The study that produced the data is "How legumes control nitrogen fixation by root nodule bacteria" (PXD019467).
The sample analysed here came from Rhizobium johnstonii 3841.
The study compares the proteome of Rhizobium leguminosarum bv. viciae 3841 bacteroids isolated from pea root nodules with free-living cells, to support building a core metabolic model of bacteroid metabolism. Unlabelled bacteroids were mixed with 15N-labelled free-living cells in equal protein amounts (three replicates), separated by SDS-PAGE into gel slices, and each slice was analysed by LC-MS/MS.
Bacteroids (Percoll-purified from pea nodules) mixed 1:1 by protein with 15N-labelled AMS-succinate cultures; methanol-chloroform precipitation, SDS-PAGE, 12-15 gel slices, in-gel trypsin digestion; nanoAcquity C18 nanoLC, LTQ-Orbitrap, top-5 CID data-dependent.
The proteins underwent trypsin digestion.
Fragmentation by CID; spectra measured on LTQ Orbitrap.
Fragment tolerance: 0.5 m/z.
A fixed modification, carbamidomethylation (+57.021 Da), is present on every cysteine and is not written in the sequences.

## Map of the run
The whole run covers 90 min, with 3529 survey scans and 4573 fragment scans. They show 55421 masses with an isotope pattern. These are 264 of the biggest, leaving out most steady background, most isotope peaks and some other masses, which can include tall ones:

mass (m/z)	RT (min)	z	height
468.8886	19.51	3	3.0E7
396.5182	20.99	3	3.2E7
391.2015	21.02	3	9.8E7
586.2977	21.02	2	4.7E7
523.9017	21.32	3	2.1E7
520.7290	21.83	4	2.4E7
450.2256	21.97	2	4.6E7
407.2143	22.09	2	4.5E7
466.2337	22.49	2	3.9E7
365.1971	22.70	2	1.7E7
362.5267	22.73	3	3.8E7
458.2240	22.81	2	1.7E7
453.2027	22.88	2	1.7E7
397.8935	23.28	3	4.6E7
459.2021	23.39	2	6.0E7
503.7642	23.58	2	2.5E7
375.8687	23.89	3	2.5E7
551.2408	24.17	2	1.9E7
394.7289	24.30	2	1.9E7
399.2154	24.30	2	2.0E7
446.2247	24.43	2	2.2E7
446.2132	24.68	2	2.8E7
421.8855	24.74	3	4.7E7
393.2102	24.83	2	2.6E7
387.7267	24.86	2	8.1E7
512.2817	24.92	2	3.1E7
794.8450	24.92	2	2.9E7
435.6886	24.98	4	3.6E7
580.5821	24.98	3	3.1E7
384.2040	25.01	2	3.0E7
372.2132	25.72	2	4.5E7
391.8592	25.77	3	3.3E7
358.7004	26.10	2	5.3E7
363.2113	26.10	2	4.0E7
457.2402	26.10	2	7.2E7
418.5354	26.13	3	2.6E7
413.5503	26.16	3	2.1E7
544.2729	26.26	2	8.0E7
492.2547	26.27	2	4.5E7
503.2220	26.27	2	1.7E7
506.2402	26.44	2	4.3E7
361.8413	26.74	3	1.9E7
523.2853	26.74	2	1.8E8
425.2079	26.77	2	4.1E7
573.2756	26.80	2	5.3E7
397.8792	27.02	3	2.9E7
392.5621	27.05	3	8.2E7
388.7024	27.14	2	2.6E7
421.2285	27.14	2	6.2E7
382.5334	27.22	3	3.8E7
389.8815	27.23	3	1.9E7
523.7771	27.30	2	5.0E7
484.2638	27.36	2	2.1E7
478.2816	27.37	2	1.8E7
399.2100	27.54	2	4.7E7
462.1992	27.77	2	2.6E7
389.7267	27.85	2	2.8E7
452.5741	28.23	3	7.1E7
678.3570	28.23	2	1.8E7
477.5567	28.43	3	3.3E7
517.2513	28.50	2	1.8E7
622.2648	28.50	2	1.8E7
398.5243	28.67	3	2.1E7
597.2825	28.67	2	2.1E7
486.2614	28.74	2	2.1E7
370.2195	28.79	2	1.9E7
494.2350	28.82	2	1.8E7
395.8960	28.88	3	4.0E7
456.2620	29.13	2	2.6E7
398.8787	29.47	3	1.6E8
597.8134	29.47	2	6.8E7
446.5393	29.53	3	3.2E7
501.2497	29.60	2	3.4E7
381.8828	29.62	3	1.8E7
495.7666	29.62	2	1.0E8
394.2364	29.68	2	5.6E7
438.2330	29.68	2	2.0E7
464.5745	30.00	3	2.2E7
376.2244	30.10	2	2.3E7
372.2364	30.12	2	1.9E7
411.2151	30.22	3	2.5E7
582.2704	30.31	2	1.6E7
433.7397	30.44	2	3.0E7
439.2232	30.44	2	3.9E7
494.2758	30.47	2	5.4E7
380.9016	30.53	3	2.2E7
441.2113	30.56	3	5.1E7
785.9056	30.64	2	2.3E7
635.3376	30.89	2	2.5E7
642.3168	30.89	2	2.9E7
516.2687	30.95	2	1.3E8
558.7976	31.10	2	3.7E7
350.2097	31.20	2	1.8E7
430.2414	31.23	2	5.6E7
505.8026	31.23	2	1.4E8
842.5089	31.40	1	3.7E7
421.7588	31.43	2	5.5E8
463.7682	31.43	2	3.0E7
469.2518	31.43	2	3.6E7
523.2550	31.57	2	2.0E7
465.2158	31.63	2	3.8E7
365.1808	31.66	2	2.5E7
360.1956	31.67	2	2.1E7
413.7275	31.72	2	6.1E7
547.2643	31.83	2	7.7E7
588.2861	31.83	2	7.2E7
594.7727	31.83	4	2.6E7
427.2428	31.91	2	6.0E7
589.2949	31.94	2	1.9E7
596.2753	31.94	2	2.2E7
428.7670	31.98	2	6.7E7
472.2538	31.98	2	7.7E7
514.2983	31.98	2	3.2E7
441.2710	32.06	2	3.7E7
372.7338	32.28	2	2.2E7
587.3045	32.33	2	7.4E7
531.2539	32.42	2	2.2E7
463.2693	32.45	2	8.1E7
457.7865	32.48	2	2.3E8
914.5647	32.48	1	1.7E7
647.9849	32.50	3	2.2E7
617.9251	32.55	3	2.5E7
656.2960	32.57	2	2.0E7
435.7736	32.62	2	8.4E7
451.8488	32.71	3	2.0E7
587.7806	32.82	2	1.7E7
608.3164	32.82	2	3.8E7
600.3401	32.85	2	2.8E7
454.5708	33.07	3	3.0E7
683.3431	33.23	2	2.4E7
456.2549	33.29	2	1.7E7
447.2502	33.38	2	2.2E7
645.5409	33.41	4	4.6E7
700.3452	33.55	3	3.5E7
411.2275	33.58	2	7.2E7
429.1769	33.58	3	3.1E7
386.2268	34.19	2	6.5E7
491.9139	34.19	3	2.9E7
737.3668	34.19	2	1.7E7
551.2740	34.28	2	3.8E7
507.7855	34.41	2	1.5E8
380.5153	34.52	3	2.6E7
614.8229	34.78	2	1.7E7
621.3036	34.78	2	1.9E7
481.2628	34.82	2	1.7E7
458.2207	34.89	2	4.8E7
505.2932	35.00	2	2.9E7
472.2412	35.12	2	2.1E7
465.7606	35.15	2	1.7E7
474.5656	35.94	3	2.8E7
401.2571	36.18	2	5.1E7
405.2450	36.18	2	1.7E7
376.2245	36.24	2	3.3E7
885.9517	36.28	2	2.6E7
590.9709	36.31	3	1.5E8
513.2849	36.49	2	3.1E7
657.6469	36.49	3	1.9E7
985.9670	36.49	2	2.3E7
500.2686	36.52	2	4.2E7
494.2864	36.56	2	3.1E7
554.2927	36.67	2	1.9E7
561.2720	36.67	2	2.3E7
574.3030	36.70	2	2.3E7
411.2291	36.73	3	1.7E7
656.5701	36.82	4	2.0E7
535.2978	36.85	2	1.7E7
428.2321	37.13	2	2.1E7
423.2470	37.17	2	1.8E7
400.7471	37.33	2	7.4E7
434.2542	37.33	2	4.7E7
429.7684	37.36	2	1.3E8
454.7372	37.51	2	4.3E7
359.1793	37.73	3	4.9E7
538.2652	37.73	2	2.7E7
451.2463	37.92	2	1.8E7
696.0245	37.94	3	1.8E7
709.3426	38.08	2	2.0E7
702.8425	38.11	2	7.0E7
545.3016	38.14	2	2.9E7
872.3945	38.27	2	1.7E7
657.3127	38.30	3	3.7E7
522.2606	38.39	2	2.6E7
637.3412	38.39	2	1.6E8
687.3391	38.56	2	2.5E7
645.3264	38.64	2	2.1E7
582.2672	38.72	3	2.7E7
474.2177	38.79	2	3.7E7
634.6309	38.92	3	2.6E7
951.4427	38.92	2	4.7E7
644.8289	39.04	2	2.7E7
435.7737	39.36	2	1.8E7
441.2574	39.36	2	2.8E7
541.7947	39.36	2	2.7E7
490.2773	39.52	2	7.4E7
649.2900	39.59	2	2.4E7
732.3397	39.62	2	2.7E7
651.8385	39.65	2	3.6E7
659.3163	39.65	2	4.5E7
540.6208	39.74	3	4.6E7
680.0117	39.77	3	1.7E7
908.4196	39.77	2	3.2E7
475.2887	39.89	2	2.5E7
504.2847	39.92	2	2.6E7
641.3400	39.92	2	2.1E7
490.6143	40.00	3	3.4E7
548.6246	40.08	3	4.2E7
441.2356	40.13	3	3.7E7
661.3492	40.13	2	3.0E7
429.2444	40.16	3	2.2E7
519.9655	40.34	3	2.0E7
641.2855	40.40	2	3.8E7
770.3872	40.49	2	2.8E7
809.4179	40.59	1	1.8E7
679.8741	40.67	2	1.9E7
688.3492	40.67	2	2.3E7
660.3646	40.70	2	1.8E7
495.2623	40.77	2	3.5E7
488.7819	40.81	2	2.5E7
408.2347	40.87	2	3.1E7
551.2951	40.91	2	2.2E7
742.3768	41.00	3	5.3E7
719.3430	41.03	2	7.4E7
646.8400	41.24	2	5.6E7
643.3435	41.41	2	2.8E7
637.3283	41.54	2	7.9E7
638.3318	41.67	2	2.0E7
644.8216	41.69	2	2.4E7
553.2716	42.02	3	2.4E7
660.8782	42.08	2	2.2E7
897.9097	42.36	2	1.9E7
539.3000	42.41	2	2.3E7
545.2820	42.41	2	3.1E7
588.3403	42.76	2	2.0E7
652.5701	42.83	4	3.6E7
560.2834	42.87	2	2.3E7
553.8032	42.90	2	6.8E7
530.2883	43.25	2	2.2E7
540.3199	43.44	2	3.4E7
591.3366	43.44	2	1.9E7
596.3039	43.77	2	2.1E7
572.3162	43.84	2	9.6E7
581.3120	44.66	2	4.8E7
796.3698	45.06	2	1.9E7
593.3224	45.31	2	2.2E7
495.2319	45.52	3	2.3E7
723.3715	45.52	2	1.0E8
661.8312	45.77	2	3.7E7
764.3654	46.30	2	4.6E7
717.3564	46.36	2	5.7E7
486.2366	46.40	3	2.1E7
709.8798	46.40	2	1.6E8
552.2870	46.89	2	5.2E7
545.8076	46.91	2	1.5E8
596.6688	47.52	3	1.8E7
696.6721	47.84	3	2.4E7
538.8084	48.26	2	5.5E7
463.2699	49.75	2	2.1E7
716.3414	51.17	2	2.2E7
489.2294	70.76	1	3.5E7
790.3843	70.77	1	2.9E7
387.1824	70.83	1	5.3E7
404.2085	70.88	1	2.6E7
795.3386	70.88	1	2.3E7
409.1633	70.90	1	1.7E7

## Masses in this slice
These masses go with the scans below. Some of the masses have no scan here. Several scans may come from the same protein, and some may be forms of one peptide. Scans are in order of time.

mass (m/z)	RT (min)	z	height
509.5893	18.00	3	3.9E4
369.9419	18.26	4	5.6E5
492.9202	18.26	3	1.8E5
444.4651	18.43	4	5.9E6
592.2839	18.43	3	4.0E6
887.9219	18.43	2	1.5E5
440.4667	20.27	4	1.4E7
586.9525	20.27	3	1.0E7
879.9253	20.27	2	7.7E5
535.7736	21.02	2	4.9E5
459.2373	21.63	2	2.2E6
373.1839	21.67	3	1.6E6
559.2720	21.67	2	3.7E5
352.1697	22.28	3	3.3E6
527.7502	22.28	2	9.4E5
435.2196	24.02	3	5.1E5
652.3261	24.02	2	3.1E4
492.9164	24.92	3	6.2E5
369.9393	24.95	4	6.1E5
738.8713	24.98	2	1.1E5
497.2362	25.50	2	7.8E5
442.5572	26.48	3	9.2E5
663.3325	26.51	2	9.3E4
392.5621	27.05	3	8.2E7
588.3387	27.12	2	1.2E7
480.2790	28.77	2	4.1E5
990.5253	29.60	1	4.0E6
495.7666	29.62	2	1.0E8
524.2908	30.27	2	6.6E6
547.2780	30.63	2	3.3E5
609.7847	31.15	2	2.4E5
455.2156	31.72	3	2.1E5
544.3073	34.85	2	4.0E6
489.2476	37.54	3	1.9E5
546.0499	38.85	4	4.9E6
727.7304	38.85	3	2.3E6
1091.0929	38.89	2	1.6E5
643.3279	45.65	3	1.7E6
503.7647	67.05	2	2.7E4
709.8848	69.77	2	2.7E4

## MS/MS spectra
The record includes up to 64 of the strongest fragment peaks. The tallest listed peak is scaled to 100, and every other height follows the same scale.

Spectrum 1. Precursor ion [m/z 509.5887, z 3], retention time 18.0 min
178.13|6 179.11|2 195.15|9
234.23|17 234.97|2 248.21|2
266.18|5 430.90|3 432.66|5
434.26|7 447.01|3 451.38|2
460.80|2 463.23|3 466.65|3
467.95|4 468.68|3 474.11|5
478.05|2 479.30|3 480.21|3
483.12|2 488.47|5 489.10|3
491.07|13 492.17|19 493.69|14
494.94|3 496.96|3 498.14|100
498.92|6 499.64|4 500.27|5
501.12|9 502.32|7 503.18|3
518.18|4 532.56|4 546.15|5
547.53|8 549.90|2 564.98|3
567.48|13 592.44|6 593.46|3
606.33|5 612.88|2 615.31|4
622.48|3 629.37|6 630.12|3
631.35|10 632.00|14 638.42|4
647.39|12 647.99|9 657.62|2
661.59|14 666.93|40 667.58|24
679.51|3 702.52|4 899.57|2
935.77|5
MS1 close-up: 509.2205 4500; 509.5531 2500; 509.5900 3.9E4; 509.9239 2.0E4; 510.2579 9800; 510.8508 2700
Top candidate: GHAGAVVSGGKGDAESK
Reliability: 0.99
What each peak is:
b2: 195.15
y2: 234.23
b3-H2O: 248.21
b3: 266.18
y4: 434.26
y16+++: 491.07
y12++: 567.48
b7: 592.44
y6: 606.33
y14++: 631.35
b15++: 647.39
y15++: 666.93
b8: 679.51

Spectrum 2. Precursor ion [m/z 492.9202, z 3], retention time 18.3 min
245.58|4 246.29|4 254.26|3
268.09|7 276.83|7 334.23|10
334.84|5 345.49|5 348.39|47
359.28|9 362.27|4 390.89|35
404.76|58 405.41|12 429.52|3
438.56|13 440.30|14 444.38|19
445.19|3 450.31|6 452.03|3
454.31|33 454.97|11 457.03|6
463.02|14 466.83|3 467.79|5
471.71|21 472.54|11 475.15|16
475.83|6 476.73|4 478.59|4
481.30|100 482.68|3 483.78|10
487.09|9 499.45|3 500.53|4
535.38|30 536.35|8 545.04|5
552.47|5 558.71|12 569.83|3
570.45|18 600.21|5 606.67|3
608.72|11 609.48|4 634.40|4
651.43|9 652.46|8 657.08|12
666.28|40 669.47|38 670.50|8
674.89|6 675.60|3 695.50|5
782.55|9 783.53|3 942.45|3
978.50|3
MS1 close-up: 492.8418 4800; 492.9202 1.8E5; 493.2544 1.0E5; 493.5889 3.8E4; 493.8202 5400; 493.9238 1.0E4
Top candidate: GSRPHCIVAHTNK
Reliability: 0.99
What each peak is:
b6++: 348.39
y3: 362.27
b7++: 404.76
b12+++: 444.38
b8++: 454.31
y8-H2O++: 463.02
y8++: 471.71
parent-H2O+++: 487.09
y4: 499.45
b5: 535.38
b5 isotope: 536.35
y5-H2O: 552.47
b10++: 558.71
y5: 570.45
b11++: 608.72
y6-H2O: 651.43
b12-H2O++: 657.08
b12++: 666.28
y6: 669.47
y6 isotope: 670.50
b6: 695.50
y7: 782.55
y7 isotope: 783.53
y8: 942.45
b9: 978.50

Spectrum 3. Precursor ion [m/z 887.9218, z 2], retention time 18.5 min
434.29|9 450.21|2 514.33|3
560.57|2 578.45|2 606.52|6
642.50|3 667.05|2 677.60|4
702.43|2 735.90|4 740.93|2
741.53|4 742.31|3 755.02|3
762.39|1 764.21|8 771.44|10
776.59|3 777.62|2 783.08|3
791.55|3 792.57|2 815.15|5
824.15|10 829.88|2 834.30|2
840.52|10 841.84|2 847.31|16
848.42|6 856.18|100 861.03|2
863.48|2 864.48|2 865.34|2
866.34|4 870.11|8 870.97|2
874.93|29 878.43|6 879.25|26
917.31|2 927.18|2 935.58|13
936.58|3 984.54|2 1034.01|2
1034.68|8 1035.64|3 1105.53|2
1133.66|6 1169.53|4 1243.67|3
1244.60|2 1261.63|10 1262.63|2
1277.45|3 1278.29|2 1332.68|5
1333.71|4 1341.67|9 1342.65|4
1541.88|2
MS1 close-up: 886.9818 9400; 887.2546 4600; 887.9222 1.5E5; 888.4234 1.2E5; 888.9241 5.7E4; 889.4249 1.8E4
Compared with scan 1, this peptide measures about 248.08 Da heavier. Shared peaks include that scan's y4 and y6. Moved by the same mass, divided by the ion's charge: scan 1's b3 to 514.33 (b5 here), b7 to 840.52 (b9 here), b15++ to 771.44 (b17++ here).
Top candidate: TM(ox)GHAGAVVSGGKGDAESK
Reliability: 0.99
What each peak is:
y4: 434.29
b5: 514.33
y6: 606.52
b7: 642.50
b8: 741.53
y17++: 764.21
b17++: 771.44
y8: 791.55
y8 isotope: 792.57
b9: 840.52
parent-H2O++: 879.25
y10: 935.58
y10 isotope: 936.58
b11: 984.54
y11: 1034.68
y11 isotope: 1035.64
y12: 1133.66
b13: 1169.53
y14-H2O: 1243.67
y14: 1261.63
y14 isotope: 1262.63
y15: 1332.68
y15 isotope: 1333.71
b15: 1341.67
b15 isotope: 1342.65
b17: 1541.88

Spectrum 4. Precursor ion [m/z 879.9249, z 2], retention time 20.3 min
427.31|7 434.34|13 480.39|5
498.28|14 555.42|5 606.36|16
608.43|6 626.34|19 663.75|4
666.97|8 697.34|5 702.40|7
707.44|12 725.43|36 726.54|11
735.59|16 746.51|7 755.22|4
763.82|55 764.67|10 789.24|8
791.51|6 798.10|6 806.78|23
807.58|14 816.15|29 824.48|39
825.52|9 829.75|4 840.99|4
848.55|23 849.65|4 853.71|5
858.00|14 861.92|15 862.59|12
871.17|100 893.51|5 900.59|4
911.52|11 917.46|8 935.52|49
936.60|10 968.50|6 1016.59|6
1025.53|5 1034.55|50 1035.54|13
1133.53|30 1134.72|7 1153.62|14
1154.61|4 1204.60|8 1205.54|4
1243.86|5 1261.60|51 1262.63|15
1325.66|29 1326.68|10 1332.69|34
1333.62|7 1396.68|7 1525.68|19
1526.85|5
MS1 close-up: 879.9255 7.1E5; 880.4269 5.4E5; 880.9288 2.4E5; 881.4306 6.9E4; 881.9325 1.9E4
Relative to scan 3, the neutral mass is about 15.99 Da lighter. The peaks in common include scan 3's y4, y6, y8, y10, y11, y12, y14 and y15. Moved by the same mass: that scan's b5 to 498.28, b7 to 626.34, b8 to 725.43, b9 to 824.48, b11 to 968.50.
Top candidate: TMGHAGAVVSGGKGDAESK
Reliability: 0.99
What each peak is:
b4: 427.31
y4: 434.34
b5-H2O: 480.39
b5: 498.28
b6: 555.42
y6: 606.36
b7-H2O: 608.43
b7: 626.34
y15++: 666.97
a8: 697.34
b8-H2O: 707.44
b8: 725.43
b8 isotope: 726.54
y16++: 735.59
y17++ or b17++: 763.82
y8: 791.51
b9: 824.48
b9 isotope: 825.52
y9: 848.55
y9 isotope: 849.65
parent-H2O++: 871.17
b10-H2O: 893.51
b10: 911.52
y10-H2O: 917.46
y10: 935.52
y10 isotope: 936.60
b11: 968.50
y11-H2O: 1016.59
b12: 1025.53
y11: 1034.55
y11 isotope: 1035.54
y12: 1133.53
y12 isotope: 1134.72
b13: 1153.62
b13 isotope: 1154.61
y13: 1204.60
y13 isotope: 1205.54
y14: 1261.60
y14 isotope: 1262.63
b15: 1325.66
b15 isotope: 1326.68
y15: 1332.69
y15 isotope: 1333.62
b16: 1396.68
b17: 1525.68

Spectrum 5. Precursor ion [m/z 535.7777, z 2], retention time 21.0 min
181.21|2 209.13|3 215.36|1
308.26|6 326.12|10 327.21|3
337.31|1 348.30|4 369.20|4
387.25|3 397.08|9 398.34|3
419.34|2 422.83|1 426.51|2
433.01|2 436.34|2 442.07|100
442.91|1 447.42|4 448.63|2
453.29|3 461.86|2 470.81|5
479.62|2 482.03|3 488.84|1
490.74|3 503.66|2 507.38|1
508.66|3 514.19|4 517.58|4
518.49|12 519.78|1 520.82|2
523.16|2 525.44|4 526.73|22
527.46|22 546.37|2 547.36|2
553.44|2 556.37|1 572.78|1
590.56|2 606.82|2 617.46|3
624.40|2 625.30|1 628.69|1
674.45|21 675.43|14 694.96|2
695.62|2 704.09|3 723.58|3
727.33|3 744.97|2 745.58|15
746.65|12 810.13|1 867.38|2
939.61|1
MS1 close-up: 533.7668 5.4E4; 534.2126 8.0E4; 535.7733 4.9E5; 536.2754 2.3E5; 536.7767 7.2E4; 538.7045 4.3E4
Top candidate: MGHAGAVVSGGK
Reliability: 0.99
What each peak is:
b3-H2O: 308.26
b3: 326.12
y4: 348.30
a4: 369.20
b4: 397.08
y10++: 442.07
y5: 447.42
b6: 525.44
parent-H2O++: 526.73
y6: 546.37
y7: 617.46
b7: 624.40
b7 isotope: 625.30
y8: 674.45
b8: 723.58
y9: 745.58
b10: 867.38

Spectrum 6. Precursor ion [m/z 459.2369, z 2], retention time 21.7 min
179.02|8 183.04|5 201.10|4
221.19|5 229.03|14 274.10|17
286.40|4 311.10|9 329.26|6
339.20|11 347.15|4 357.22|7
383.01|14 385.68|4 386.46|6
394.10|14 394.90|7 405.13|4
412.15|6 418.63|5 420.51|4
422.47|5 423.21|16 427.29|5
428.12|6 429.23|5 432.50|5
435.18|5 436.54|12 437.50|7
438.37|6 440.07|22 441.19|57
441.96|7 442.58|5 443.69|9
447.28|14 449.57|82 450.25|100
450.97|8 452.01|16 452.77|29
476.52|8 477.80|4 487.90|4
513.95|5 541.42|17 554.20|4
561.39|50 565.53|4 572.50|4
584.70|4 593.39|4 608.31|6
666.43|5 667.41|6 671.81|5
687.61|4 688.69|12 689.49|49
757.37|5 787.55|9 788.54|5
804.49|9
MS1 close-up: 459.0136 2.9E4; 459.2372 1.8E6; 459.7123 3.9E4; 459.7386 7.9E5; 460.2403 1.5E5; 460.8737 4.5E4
Top candidate: IDGATGEVR
Reliability: 0.95
What each peak is:
b2: 229.03
y2: 274.10
b4-H2O: 339.20
b4: 357.22
parent-H2O++: 450.25
y5: 561.39
y7: 689.49
y8: 804.49

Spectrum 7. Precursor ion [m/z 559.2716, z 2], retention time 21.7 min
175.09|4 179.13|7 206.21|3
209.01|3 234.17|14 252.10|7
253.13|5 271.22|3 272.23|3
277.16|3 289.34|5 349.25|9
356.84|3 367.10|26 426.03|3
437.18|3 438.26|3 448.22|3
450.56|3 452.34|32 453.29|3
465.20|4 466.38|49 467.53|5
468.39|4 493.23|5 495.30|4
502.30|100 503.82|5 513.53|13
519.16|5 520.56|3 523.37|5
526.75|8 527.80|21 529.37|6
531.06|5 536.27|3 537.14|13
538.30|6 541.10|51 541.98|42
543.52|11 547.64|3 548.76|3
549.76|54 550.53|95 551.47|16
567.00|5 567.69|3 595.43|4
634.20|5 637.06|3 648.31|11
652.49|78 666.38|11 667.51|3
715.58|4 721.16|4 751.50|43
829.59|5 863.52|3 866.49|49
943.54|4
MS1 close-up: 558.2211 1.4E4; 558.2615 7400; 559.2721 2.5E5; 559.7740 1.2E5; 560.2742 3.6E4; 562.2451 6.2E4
Top candidate: GGHDVTVYNR
Reliability: 0.99
What each peak is:
y1: 175.09
b3-H2O: 234.17
b3: 252.10
y2-H2O: 271.22
y2: 289.34
b4-H2O: 349.25
b4: 367.10
b5-H2O: 448.22
y3: 452.34
y3 isotope: 453.29
b5: 466.38
b5 isotope: 467.53
y8++: 502.30
parent-H2O++: 550.53
b7-H2O: 648.31
y5: 652.49
b7: 666.38
b7 isotope: 667.51
y6: 751.50
b8: 829.59
y7: 866.49
b9: 943.54

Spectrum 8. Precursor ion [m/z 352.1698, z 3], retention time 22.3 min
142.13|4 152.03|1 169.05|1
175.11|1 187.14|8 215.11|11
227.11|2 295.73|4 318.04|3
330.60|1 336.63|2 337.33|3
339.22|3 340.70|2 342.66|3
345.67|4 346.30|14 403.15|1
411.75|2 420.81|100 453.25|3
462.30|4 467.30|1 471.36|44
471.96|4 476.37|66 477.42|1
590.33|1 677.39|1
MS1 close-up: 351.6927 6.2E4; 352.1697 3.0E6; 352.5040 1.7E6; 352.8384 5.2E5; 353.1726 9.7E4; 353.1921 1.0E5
Top candidate: LTYSHYDR
Reliability: 0.99
What each peak is:
a2: 187.14
b2: 215.11
y4++: 295.73
y5++: 339.22
parent-H2O+++: 346.30
y6++: 420.81
y3: 453.25
y7-H2O++: 462.30
y7++: 471.36
y4: 590.33

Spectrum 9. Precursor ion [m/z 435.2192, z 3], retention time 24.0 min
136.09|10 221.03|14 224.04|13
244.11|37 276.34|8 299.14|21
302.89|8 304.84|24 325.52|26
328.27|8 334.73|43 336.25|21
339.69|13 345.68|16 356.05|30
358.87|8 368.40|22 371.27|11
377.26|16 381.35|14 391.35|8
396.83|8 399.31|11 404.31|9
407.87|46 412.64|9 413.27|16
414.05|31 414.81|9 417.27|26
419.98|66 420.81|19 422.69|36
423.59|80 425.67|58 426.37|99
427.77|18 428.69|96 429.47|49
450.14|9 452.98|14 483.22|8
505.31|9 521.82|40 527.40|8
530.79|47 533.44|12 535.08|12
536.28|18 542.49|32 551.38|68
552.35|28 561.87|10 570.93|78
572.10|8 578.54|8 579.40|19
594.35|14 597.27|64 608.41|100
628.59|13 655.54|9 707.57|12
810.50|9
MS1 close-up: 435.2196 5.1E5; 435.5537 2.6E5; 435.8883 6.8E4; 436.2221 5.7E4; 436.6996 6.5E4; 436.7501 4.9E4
Top candidate: YGTQM(ox)VGGIHPK
Reliability: 0.99
What each peak is:
imm. Y: 136.09
b2: 221.03
y2: 244.11
y5++: 276.34
y6++: 304.84
y9+++: 328.27
b7-H2O++: 368.40
b7++: 377.26
y3: 381.35
b8-H2O++: 396.83
y8++: 427.77
b4: 450.14
b10++: 530.79
y5-H2O or y10-H2O++: 533.44
y10++: 542.49
y5: 551.38
y5 isotope: 552.35
y11++: 570.93
b11++ or b5-H2O: 579.40
b5: 597.27
y6: 608.41
y7: 707.57
b8: 810.50

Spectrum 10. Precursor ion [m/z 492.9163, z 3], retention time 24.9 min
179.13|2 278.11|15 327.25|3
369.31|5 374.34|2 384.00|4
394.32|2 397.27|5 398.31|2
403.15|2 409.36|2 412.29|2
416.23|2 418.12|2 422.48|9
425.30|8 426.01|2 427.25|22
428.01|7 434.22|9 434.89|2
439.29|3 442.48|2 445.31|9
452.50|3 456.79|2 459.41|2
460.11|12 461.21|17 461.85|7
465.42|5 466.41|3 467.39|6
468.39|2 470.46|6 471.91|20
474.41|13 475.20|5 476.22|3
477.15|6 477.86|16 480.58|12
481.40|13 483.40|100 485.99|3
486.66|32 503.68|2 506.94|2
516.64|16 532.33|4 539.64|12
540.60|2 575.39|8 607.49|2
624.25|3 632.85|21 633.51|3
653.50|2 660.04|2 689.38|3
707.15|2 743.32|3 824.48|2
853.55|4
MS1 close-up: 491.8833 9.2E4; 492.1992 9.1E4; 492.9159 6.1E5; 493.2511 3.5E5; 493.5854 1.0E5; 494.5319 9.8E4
Top candidate: VLDHEVMHAAAQR
Reliability: 0.99
What each peak is:
y6++: 327.25
y3: 374.34
y11+++: 422.48
y4-H2O: 427.25
y8++: 442.48
y4: 445.31
y12+++: 460.11
b4: 465.42
b8++: 481.40
parent-H2O+++: 486.66
y9++: 506.94
b9++: 516.64
y10++: 575.39
y11++: 632.85
y12++: 689.38
b7: 824.48

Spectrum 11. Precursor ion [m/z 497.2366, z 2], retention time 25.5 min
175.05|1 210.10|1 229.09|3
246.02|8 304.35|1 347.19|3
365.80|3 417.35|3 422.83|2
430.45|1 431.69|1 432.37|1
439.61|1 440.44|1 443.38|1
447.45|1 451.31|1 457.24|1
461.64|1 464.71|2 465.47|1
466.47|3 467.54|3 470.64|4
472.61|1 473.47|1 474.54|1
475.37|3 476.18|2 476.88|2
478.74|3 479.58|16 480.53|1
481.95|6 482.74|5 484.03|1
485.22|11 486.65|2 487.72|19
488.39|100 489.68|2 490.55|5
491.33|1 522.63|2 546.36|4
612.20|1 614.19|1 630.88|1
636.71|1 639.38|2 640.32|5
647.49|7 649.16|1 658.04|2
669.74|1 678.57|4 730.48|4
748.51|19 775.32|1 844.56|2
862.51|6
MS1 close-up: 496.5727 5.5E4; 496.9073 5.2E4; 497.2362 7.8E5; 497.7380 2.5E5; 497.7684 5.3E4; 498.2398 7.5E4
Top candidate: MNTTELER
Reliability: 0.99
What each peak is:
b2-NH3: 229.09
b2: 246.02
b3: 347.19
y3: 417.35
parent-H2O++: 488.39
y4: 546.36
y5: 647.49
y6-H2O: 730.48
y6: 748.51
y7-H2O: 844.56
y7: 862.51

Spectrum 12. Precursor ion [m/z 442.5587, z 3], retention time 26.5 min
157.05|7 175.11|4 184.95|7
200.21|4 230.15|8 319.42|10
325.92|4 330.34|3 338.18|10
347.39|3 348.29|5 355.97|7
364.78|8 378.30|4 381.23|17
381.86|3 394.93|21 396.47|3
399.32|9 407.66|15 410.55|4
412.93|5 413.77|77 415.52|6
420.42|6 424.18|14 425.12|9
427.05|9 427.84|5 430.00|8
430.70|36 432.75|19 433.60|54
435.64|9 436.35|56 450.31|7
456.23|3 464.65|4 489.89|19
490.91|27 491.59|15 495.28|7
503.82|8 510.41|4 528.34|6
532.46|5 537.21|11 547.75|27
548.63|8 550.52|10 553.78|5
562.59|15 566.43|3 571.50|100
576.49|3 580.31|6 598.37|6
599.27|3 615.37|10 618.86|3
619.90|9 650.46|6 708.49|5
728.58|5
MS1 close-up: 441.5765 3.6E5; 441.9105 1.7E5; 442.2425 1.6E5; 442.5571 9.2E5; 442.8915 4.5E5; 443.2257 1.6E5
Top candidate: SPYIHLSESHR
Reliability: 0.99
What each peak is:
y1: 175.11
b2: 184.95
b3: 348.29
y6++: 364.78
y3-H2O or y9+++: 381.23
y3: 399.32
y10+++: 413.77
y7++: 433.60
y8++: 489.89
y4: 528.34
y9++: 571.50
b5: 598.37
y5: 615.37
y10++: 619.90

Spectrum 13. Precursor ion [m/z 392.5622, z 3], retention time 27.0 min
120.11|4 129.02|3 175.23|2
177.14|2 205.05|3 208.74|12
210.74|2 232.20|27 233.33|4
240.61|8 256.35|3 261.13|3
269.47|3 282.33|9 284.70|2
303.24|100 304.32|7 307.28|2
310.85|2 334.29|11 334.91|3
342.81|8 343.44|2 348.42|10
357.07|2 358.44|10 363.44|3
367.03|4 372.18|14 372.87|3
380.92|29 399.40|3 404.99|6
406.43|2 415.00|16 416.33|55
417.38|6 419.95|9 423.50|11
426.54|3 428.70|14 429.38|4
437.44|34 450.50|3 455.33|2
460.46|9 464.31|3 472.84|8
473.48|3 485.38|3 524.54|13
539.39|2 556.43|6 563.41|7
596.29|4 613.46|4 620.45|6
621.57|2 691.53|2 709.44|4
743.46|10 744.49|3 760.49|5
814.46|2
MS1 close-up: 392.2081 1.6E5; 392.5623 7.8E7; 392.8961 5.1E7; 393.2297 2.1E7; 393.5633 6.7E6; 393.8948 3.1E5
Top candidate: KKPMAGFIAGR
Reliability: 0.99
What each peak is:
imm. F: 120.11
y4++: 208.74
y2: 232.20
y5++: 282.33
y3: 303.24
b6++: 307.28
y6++: 310.85
b7++: 380.92
y4: 416.33
y4 isotope: 417.38
b8++: 437.44
y9++: 460.46
b9++: 472.84
b4: 485.38
y10++: 524.54
b5-NH3: 539.39
b5: 556.43
y5: 563.41
b6: 613.46
y6: 620.45
y6 isotope: 621.57
y7: 691.53
b7-NH3: 743.46
b7-NH3 isotope: 744.49
b7: 760.49

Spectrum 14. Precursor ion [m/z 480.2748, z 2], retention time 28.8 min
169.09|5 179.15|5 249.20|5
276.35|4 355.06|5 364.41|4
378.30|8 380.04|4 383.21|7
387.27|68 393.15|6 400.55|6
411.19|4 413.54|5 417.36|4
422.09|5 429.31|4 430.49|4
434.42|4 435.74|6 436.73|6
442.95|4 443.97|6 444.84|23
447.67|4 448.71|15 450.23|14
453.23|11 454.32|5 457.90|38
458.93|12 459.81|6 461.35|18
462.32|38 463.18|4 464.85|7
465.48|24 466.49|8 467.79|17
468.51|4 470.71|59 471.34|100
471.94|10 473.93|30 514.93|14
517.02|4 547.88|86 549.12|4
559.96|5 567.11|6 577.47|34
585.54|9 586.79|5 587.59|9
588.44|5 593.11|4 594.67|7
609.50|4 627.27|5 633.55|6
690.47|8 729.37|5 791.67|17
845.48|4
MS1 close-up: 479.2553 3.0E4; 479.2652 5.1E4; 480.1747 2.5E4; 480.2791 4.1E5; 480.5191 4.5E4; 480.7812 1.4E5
Top candidate: APTLTTVTR
Reliability: 0.95
What each peak is:
y2: 276.35
y8++: 444.84
parent-H2O++: 471.34
y5: 577.47
b6: 585.54
y6: 690.47
y7: 791.67

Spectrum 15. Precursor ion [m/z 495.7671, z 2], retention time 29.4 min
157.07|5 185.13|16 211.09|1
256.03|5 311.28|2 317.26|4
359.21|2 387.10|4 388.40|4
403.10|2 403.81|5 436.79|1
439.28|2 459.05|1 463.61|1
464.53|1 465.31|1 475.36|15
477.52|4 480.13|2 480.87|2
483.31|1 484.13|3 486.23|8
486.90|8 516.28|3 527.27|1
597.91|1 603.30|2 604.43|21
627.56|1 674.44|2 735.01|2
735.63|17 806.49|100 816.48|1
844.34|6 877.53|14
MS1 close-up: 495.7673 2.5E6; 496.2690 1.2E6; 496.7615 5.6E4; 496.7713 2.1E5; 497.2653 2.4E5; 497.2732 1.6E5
Top candidate: IAAMESAGIK
Reliability: 0.99
What each peak is:
a2: 157.07
b2: 185.13
b3: 256.03
y3: 317.26
b4: 387.10
y4: 388.40
y8++: 403.81
y5: 475.36
parent-H2O++: 486.90
b5: 516.28
y6: 604.43
b7: 674.44
y7: 735.63
y8: 806.49
b9: 844.34
y9: 877.53

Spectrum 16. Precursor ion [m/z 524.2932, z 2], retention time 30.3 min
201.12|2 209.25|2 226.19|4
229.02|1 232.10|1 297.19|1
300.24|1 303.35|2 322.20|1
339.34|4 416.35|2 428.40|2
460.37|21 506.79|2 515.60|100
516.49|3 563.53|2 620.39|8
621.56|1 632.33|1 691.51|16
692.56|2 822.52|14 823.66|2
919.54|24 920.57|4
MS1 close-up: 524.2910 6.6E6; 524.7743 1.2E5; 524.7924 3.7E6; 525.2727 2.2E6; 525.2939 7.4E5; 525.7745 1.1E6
Relative to scan 13, this peptide measures about 128.09 Da lighter. Shared peaks include scan 13's y4, y6, y7 and y9++.
Top candidate: KPMAGFIAGR
Reliability: 0.99
What each peak is:
b2: 226.19
b3-H2O: 339.34
y4: 416.35
y9++: 460.37
parent-H2O++: 515.60
y6: 620.39
y6 isotope: 621.56
y7: 691.51
y7 isotope: 692.56
y8: 822.52
y8 isotope: 823.66
y9: 919.54
y9 isotope: 920.57

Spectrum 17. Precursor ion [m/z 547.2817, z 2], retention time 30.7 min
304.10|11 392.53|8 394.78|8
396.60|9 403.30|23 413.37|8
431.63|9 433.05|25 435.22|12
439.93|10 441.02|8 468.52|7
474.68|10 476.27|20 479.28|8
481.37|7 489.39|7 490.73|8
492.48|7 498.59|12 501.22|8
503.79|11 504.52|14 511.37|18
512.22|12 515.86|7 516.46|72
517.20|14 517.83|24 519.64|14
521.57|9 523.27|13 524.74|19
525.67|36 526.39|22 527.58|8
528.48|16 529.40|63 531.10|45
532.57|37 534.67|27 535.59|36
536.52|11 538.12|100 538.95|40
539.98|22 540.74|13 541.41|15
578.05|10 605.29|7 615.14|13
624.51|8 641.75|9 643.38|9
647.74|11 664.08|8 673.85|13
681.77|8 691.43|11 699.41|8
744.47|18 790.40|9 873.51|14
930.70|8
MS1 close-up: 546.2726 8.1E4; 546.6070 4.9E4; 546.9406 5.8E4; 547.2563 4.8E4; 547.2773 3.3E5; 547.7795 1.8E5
Top candidate: YGEEVIVER
Reliability: 0.99
What each peak is:
y2: 304.10
y3: 403.30
b4: 479.28
y4: 516.46
parent-H2O++: 538.12
b6: 691.43
y6: 744.47
b7: 790.40
y7: 873.51
y8: 930.70

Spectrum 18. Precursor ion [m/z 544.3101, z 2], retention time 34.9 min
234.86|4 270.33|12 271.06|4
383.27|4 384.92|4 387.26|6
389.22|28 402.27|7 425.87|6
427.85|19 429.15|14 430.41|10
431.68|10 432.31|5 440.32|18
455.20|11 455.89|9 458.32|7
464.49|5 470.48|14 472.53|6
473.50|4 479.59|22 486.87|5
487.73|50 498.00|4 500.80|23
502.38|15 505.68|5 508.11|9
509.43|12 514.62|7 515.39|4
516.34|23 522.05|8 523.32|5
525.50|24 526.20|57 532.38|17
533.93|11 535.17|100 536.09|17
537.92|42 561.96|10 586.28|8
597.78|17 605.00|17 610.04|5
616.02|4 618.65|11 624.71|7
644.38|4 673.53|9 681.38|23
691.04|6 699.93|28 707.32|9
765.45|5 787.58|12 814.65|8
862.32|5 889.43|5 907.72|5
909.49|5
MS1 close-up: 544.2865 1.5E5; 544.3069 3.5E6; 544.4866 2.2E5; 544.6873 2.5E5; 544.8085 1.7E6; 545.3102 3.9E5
Top candidate: no peptide assigned

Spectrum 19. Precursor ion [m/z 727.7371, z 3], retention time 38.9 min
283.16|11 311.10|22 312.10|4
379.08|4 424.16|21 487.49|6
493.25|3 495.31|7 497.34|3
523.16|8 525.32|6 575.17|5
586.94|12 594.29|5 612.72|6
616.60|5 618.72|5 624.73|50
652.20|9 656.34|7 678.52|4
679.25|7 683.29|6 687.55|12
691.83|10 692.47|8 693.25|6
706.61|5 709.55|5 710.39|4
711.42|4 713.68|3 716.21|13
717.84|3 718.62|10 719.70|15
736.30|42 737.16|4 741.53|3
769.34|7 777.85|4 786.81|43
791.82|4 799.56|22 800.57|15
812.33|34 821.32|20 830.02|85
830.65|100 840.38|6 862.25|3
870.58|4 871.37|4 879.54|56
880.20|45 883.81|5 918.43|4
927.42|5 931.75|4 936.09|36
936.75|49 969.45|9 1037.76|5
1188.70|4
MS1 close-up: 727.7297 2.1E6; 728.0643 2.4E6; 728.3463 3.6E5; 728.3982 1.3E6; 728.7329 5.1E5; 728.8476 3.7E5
Top candidate: FYLVSTPAHQTHPTVLLTR
Reliability: 0.99
What each peak is:
a2: 283.16
b2: 311.10
b3: 424.16
b4: 523.16
y16+++: 586.94
y17+++: 624.73
y11++: 652.20
y12++: 687.55
b12++: 691.83
b6: 711.42
y13++: 736.30
y14++: 786.81
y7: 799.56
y15-H2O++ or y15-NH3++: 821.32
y15++: 830.02
b15++: 840.38
y16++ or b8: 879.54
y8-H2O: 918.43
y17++: 936.09
y9: 1037.76

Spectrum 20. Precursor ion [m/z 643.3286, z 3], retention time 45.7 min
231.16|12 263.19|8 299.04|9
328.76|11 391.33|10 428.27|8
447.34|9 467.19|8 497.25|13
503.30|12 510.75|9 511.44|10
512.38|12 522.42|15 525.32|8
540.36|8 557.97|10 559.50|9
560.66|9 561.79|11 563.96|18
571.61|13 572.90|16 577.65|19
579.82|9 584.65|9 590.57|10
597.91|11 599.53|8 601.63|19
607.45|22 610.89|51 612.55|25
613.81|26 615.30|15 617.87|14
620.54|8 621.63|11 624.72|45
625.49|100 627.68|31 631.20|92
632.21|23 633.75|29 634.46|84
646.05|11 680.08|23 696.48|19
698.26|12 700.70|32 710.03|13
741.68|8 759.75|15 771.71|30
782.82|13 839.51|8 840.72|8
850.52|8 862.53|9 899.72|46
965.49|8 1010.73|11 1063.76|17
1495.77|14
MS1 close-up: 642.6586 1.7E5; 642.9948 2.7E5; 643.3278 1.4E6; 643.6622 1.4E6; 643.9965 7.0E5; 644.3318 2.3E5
Top candidate: unassigned

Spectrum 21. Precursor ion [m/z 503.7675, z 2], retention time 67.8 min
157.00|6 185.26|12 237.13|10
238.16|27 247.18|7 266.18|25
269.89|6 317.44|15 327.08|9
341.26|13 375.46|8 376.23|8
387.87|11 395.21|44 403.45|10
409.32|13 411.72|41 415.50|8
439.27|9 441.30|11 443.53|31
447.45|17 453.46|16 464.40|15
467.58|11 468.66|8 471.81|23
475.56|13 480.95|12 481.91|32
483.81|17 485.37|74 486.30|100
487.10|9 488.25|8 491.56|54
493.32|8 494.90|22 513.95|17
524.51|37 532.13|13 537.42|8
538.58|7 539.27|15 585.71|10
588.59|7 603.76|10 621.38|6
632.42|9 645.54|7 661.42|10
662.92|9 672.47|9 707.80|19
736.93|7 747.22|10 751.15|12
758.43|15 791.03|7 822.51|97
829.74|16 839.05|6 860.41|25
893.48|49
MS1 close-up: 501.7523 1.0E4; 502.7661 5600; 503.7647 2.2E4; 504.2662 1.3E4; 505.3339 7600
Compared with scan 15, the neutral mass is about 16.00 Da heavier. Recurring here: scan 15's b2 and y3. Shifted by that mass, divided by the ion's charge: that scan's b4 to 403.45, b5 to 532.13, b9 to 860.41, y8 to 822.51, y8++ to 411.72.
Top candidate: IAAM(ox)ESAGIK
Reliability: 0.99
What each peak is:
a2: 157.00
b2: 185.26
b3-H2O or y5++: 238.16
y3: 317.44
a4: 375.46
b4: 403.45
y8++: 411.72
y9++: 447.45
parent-H2O++: 494.90
b5: 532.13
b7-H2O: 672.47
b8: 747.22
y8: 822.51
b9: 860.41
y9: 893.48

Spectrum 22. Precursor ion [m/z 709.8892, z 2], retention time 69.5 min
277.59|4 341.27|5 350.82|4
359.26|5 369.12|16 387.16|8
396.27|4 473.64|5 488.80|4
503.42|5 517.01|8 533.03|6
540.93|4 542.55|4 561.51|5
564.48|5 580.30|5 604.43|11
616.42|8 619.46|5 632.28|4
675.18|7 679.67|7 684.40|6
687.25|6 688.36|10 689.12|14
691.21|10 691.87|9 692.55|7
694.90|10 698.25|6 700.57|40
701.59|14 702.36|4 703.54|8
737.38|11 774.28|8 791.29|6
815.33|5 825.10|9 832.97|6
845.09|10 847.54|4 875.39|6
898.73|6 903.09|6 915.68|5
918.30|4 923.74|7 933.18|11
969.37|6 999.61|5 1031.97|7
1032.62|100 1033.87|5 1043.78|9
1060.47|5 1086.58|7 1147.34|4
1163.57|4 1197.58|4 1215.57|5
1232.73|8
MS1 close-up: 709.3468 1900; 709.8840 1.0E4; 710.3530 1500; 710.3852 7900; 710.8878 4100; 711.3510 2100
Top candidate: GESLPIFATVAEGK
Reliability: 0.90
What each peak is:
a4: 359.26
b4-H2O: 369.12
y5: 503.42
y6: 604.43
parent-H2O++: 700.57
y10: 1032.62
b11: 1086.58
b12-H2O: 1197.58
b12: 1215.57
y12: 1232.73

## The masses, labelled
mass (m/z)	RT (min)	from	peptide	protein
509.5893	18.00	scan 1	GHAGAVVSGGKGDAESK	sucD
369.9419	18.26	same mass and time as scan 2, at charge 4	GSRPHCIVAHTNK	Ferredoxin (Q1MFR5)
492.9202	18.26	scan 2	GSRPHCIVAHTNK	Ferredoxin (Q1MFR5)
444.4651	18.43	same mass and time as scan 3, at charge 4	TM(ox)GHAGAVVSGGKGDAESK	sucD
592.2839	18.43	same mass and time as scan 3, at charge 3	TM(ox)GHAGAVVSGGKGDAESK	sucD
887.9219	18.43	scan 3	TM(ox)GHAGAVVSGGKGDAESK	sucD
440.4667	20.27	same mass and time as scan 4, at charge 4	TMGHAGAVVSGGKGDAESK	sucD
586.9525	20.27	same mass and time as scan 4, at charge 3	TMGHAGAVVSGGKGDAESK	sucD
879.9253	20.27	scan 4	TMGHAGAVVSGGKGDAESK	sucD
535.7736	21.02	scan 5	MGHAGAVVSGGK	sucD
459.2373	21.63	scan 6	IDGATGEVR	DUF4432 family protein (Q1MDZ9)
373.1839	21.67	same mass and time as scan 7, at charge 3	GGHDVTVYNR	Dehydrogenase/reductase (Q1MFL3)
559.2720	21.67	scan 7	GGHDVTVYNR	Dehydrogenase/reductase (Q1MFL3)
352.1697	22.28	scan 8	LTYSHYDR	kduI
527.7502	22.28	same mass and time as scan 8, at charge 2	LTYSHYDR	kduI
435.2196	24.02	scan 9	YGTQM(ox)VGGIHPK	sucD
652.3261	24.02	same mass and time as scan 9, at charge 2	YGTQM(ox)VGGIHPK	sucD
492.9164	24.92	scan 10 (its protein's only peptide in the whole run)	VLDHEVMHAAAQR	truA (rests on one peptide)
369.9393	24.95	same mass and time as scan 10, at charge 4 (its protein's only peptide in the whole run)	VLDHEVMHAAAQR	truA (rests on one peptide)
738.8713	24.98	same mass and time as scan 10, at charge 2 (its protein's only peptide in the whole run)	VLDHEVMHAAAQR	truA (rests on one peptide)
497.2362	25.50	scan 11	MNTTELER	Ferredoxin (Q1MFR5)
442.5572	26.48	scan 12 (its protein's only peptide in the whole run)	SPYIHLSESHR	Epimerase/isomerase (Q1M9D3) (rests on one peptide)
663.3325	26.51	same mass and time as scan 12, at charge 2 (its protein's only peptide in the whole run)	SPYIHLSESHR	Epimerase/isomerase (Q1M9D3) (rests on one peptide)
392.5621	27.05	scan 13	KKPMAGFIAGR	sucD
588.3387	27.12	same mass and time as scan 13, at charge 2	KKPMAGFIAGR	sucD
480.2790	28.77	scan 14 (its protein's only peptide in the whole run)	APTLTTVTR	metF (rests on one peptide)
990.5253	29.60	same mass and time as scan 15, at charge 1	IAAMESAGIK	sucD
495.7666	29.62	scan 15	IAAMESAGIK	sucD
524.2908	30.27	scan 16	KPMAGFIAGR	sucD
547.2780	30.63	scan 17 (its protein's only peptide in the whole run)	YGEEVIVER	ddlB (rests on one peptide)
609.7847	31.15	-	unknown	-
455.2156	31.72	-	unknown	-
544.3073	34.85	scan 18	unknown	-
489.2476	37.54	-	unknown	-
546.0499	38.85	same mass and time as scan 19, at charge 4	FYLVSTPAHQTHPTVLLTR	kduI
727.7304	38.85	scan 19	FYLVSTPAHQTHPTVLLTR	kduI
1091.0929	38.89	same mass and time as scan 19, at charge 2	FYLVSTPAHQTHPTVLLTR	kduI
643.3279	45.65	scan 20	unknown	-
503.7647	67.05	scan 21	IAAM(ox)ESAGIK	sucD
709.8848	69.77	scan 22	GESLPIFATVAEGK	sucD

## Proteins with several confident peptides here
- Scans 1, 3, 4, 5, 9, 13, 15, 16, 21 and 22: 8 peptides of Succinate--CoA ligase [ADP-forming] subunit alpha (sucD, Q1MAW3). These scans cover residues 32-43, 54-67, 237-247 and 254-282 of its 300 residues.
- Scans 2 and 11: 2 peptides of Ferredoxin (RL2719, Q1MFR5). These scans cover residues 1-8 and 223-235 of its 269 residues.
- Scans 8 and 19: 2 peptides of 4-deoxy-L-threo-5-hexosulose-uronate ketol-isomerase (kduI, Q1M5K6). These scans cover residues 39-46 and 126-144 of its 278 residues.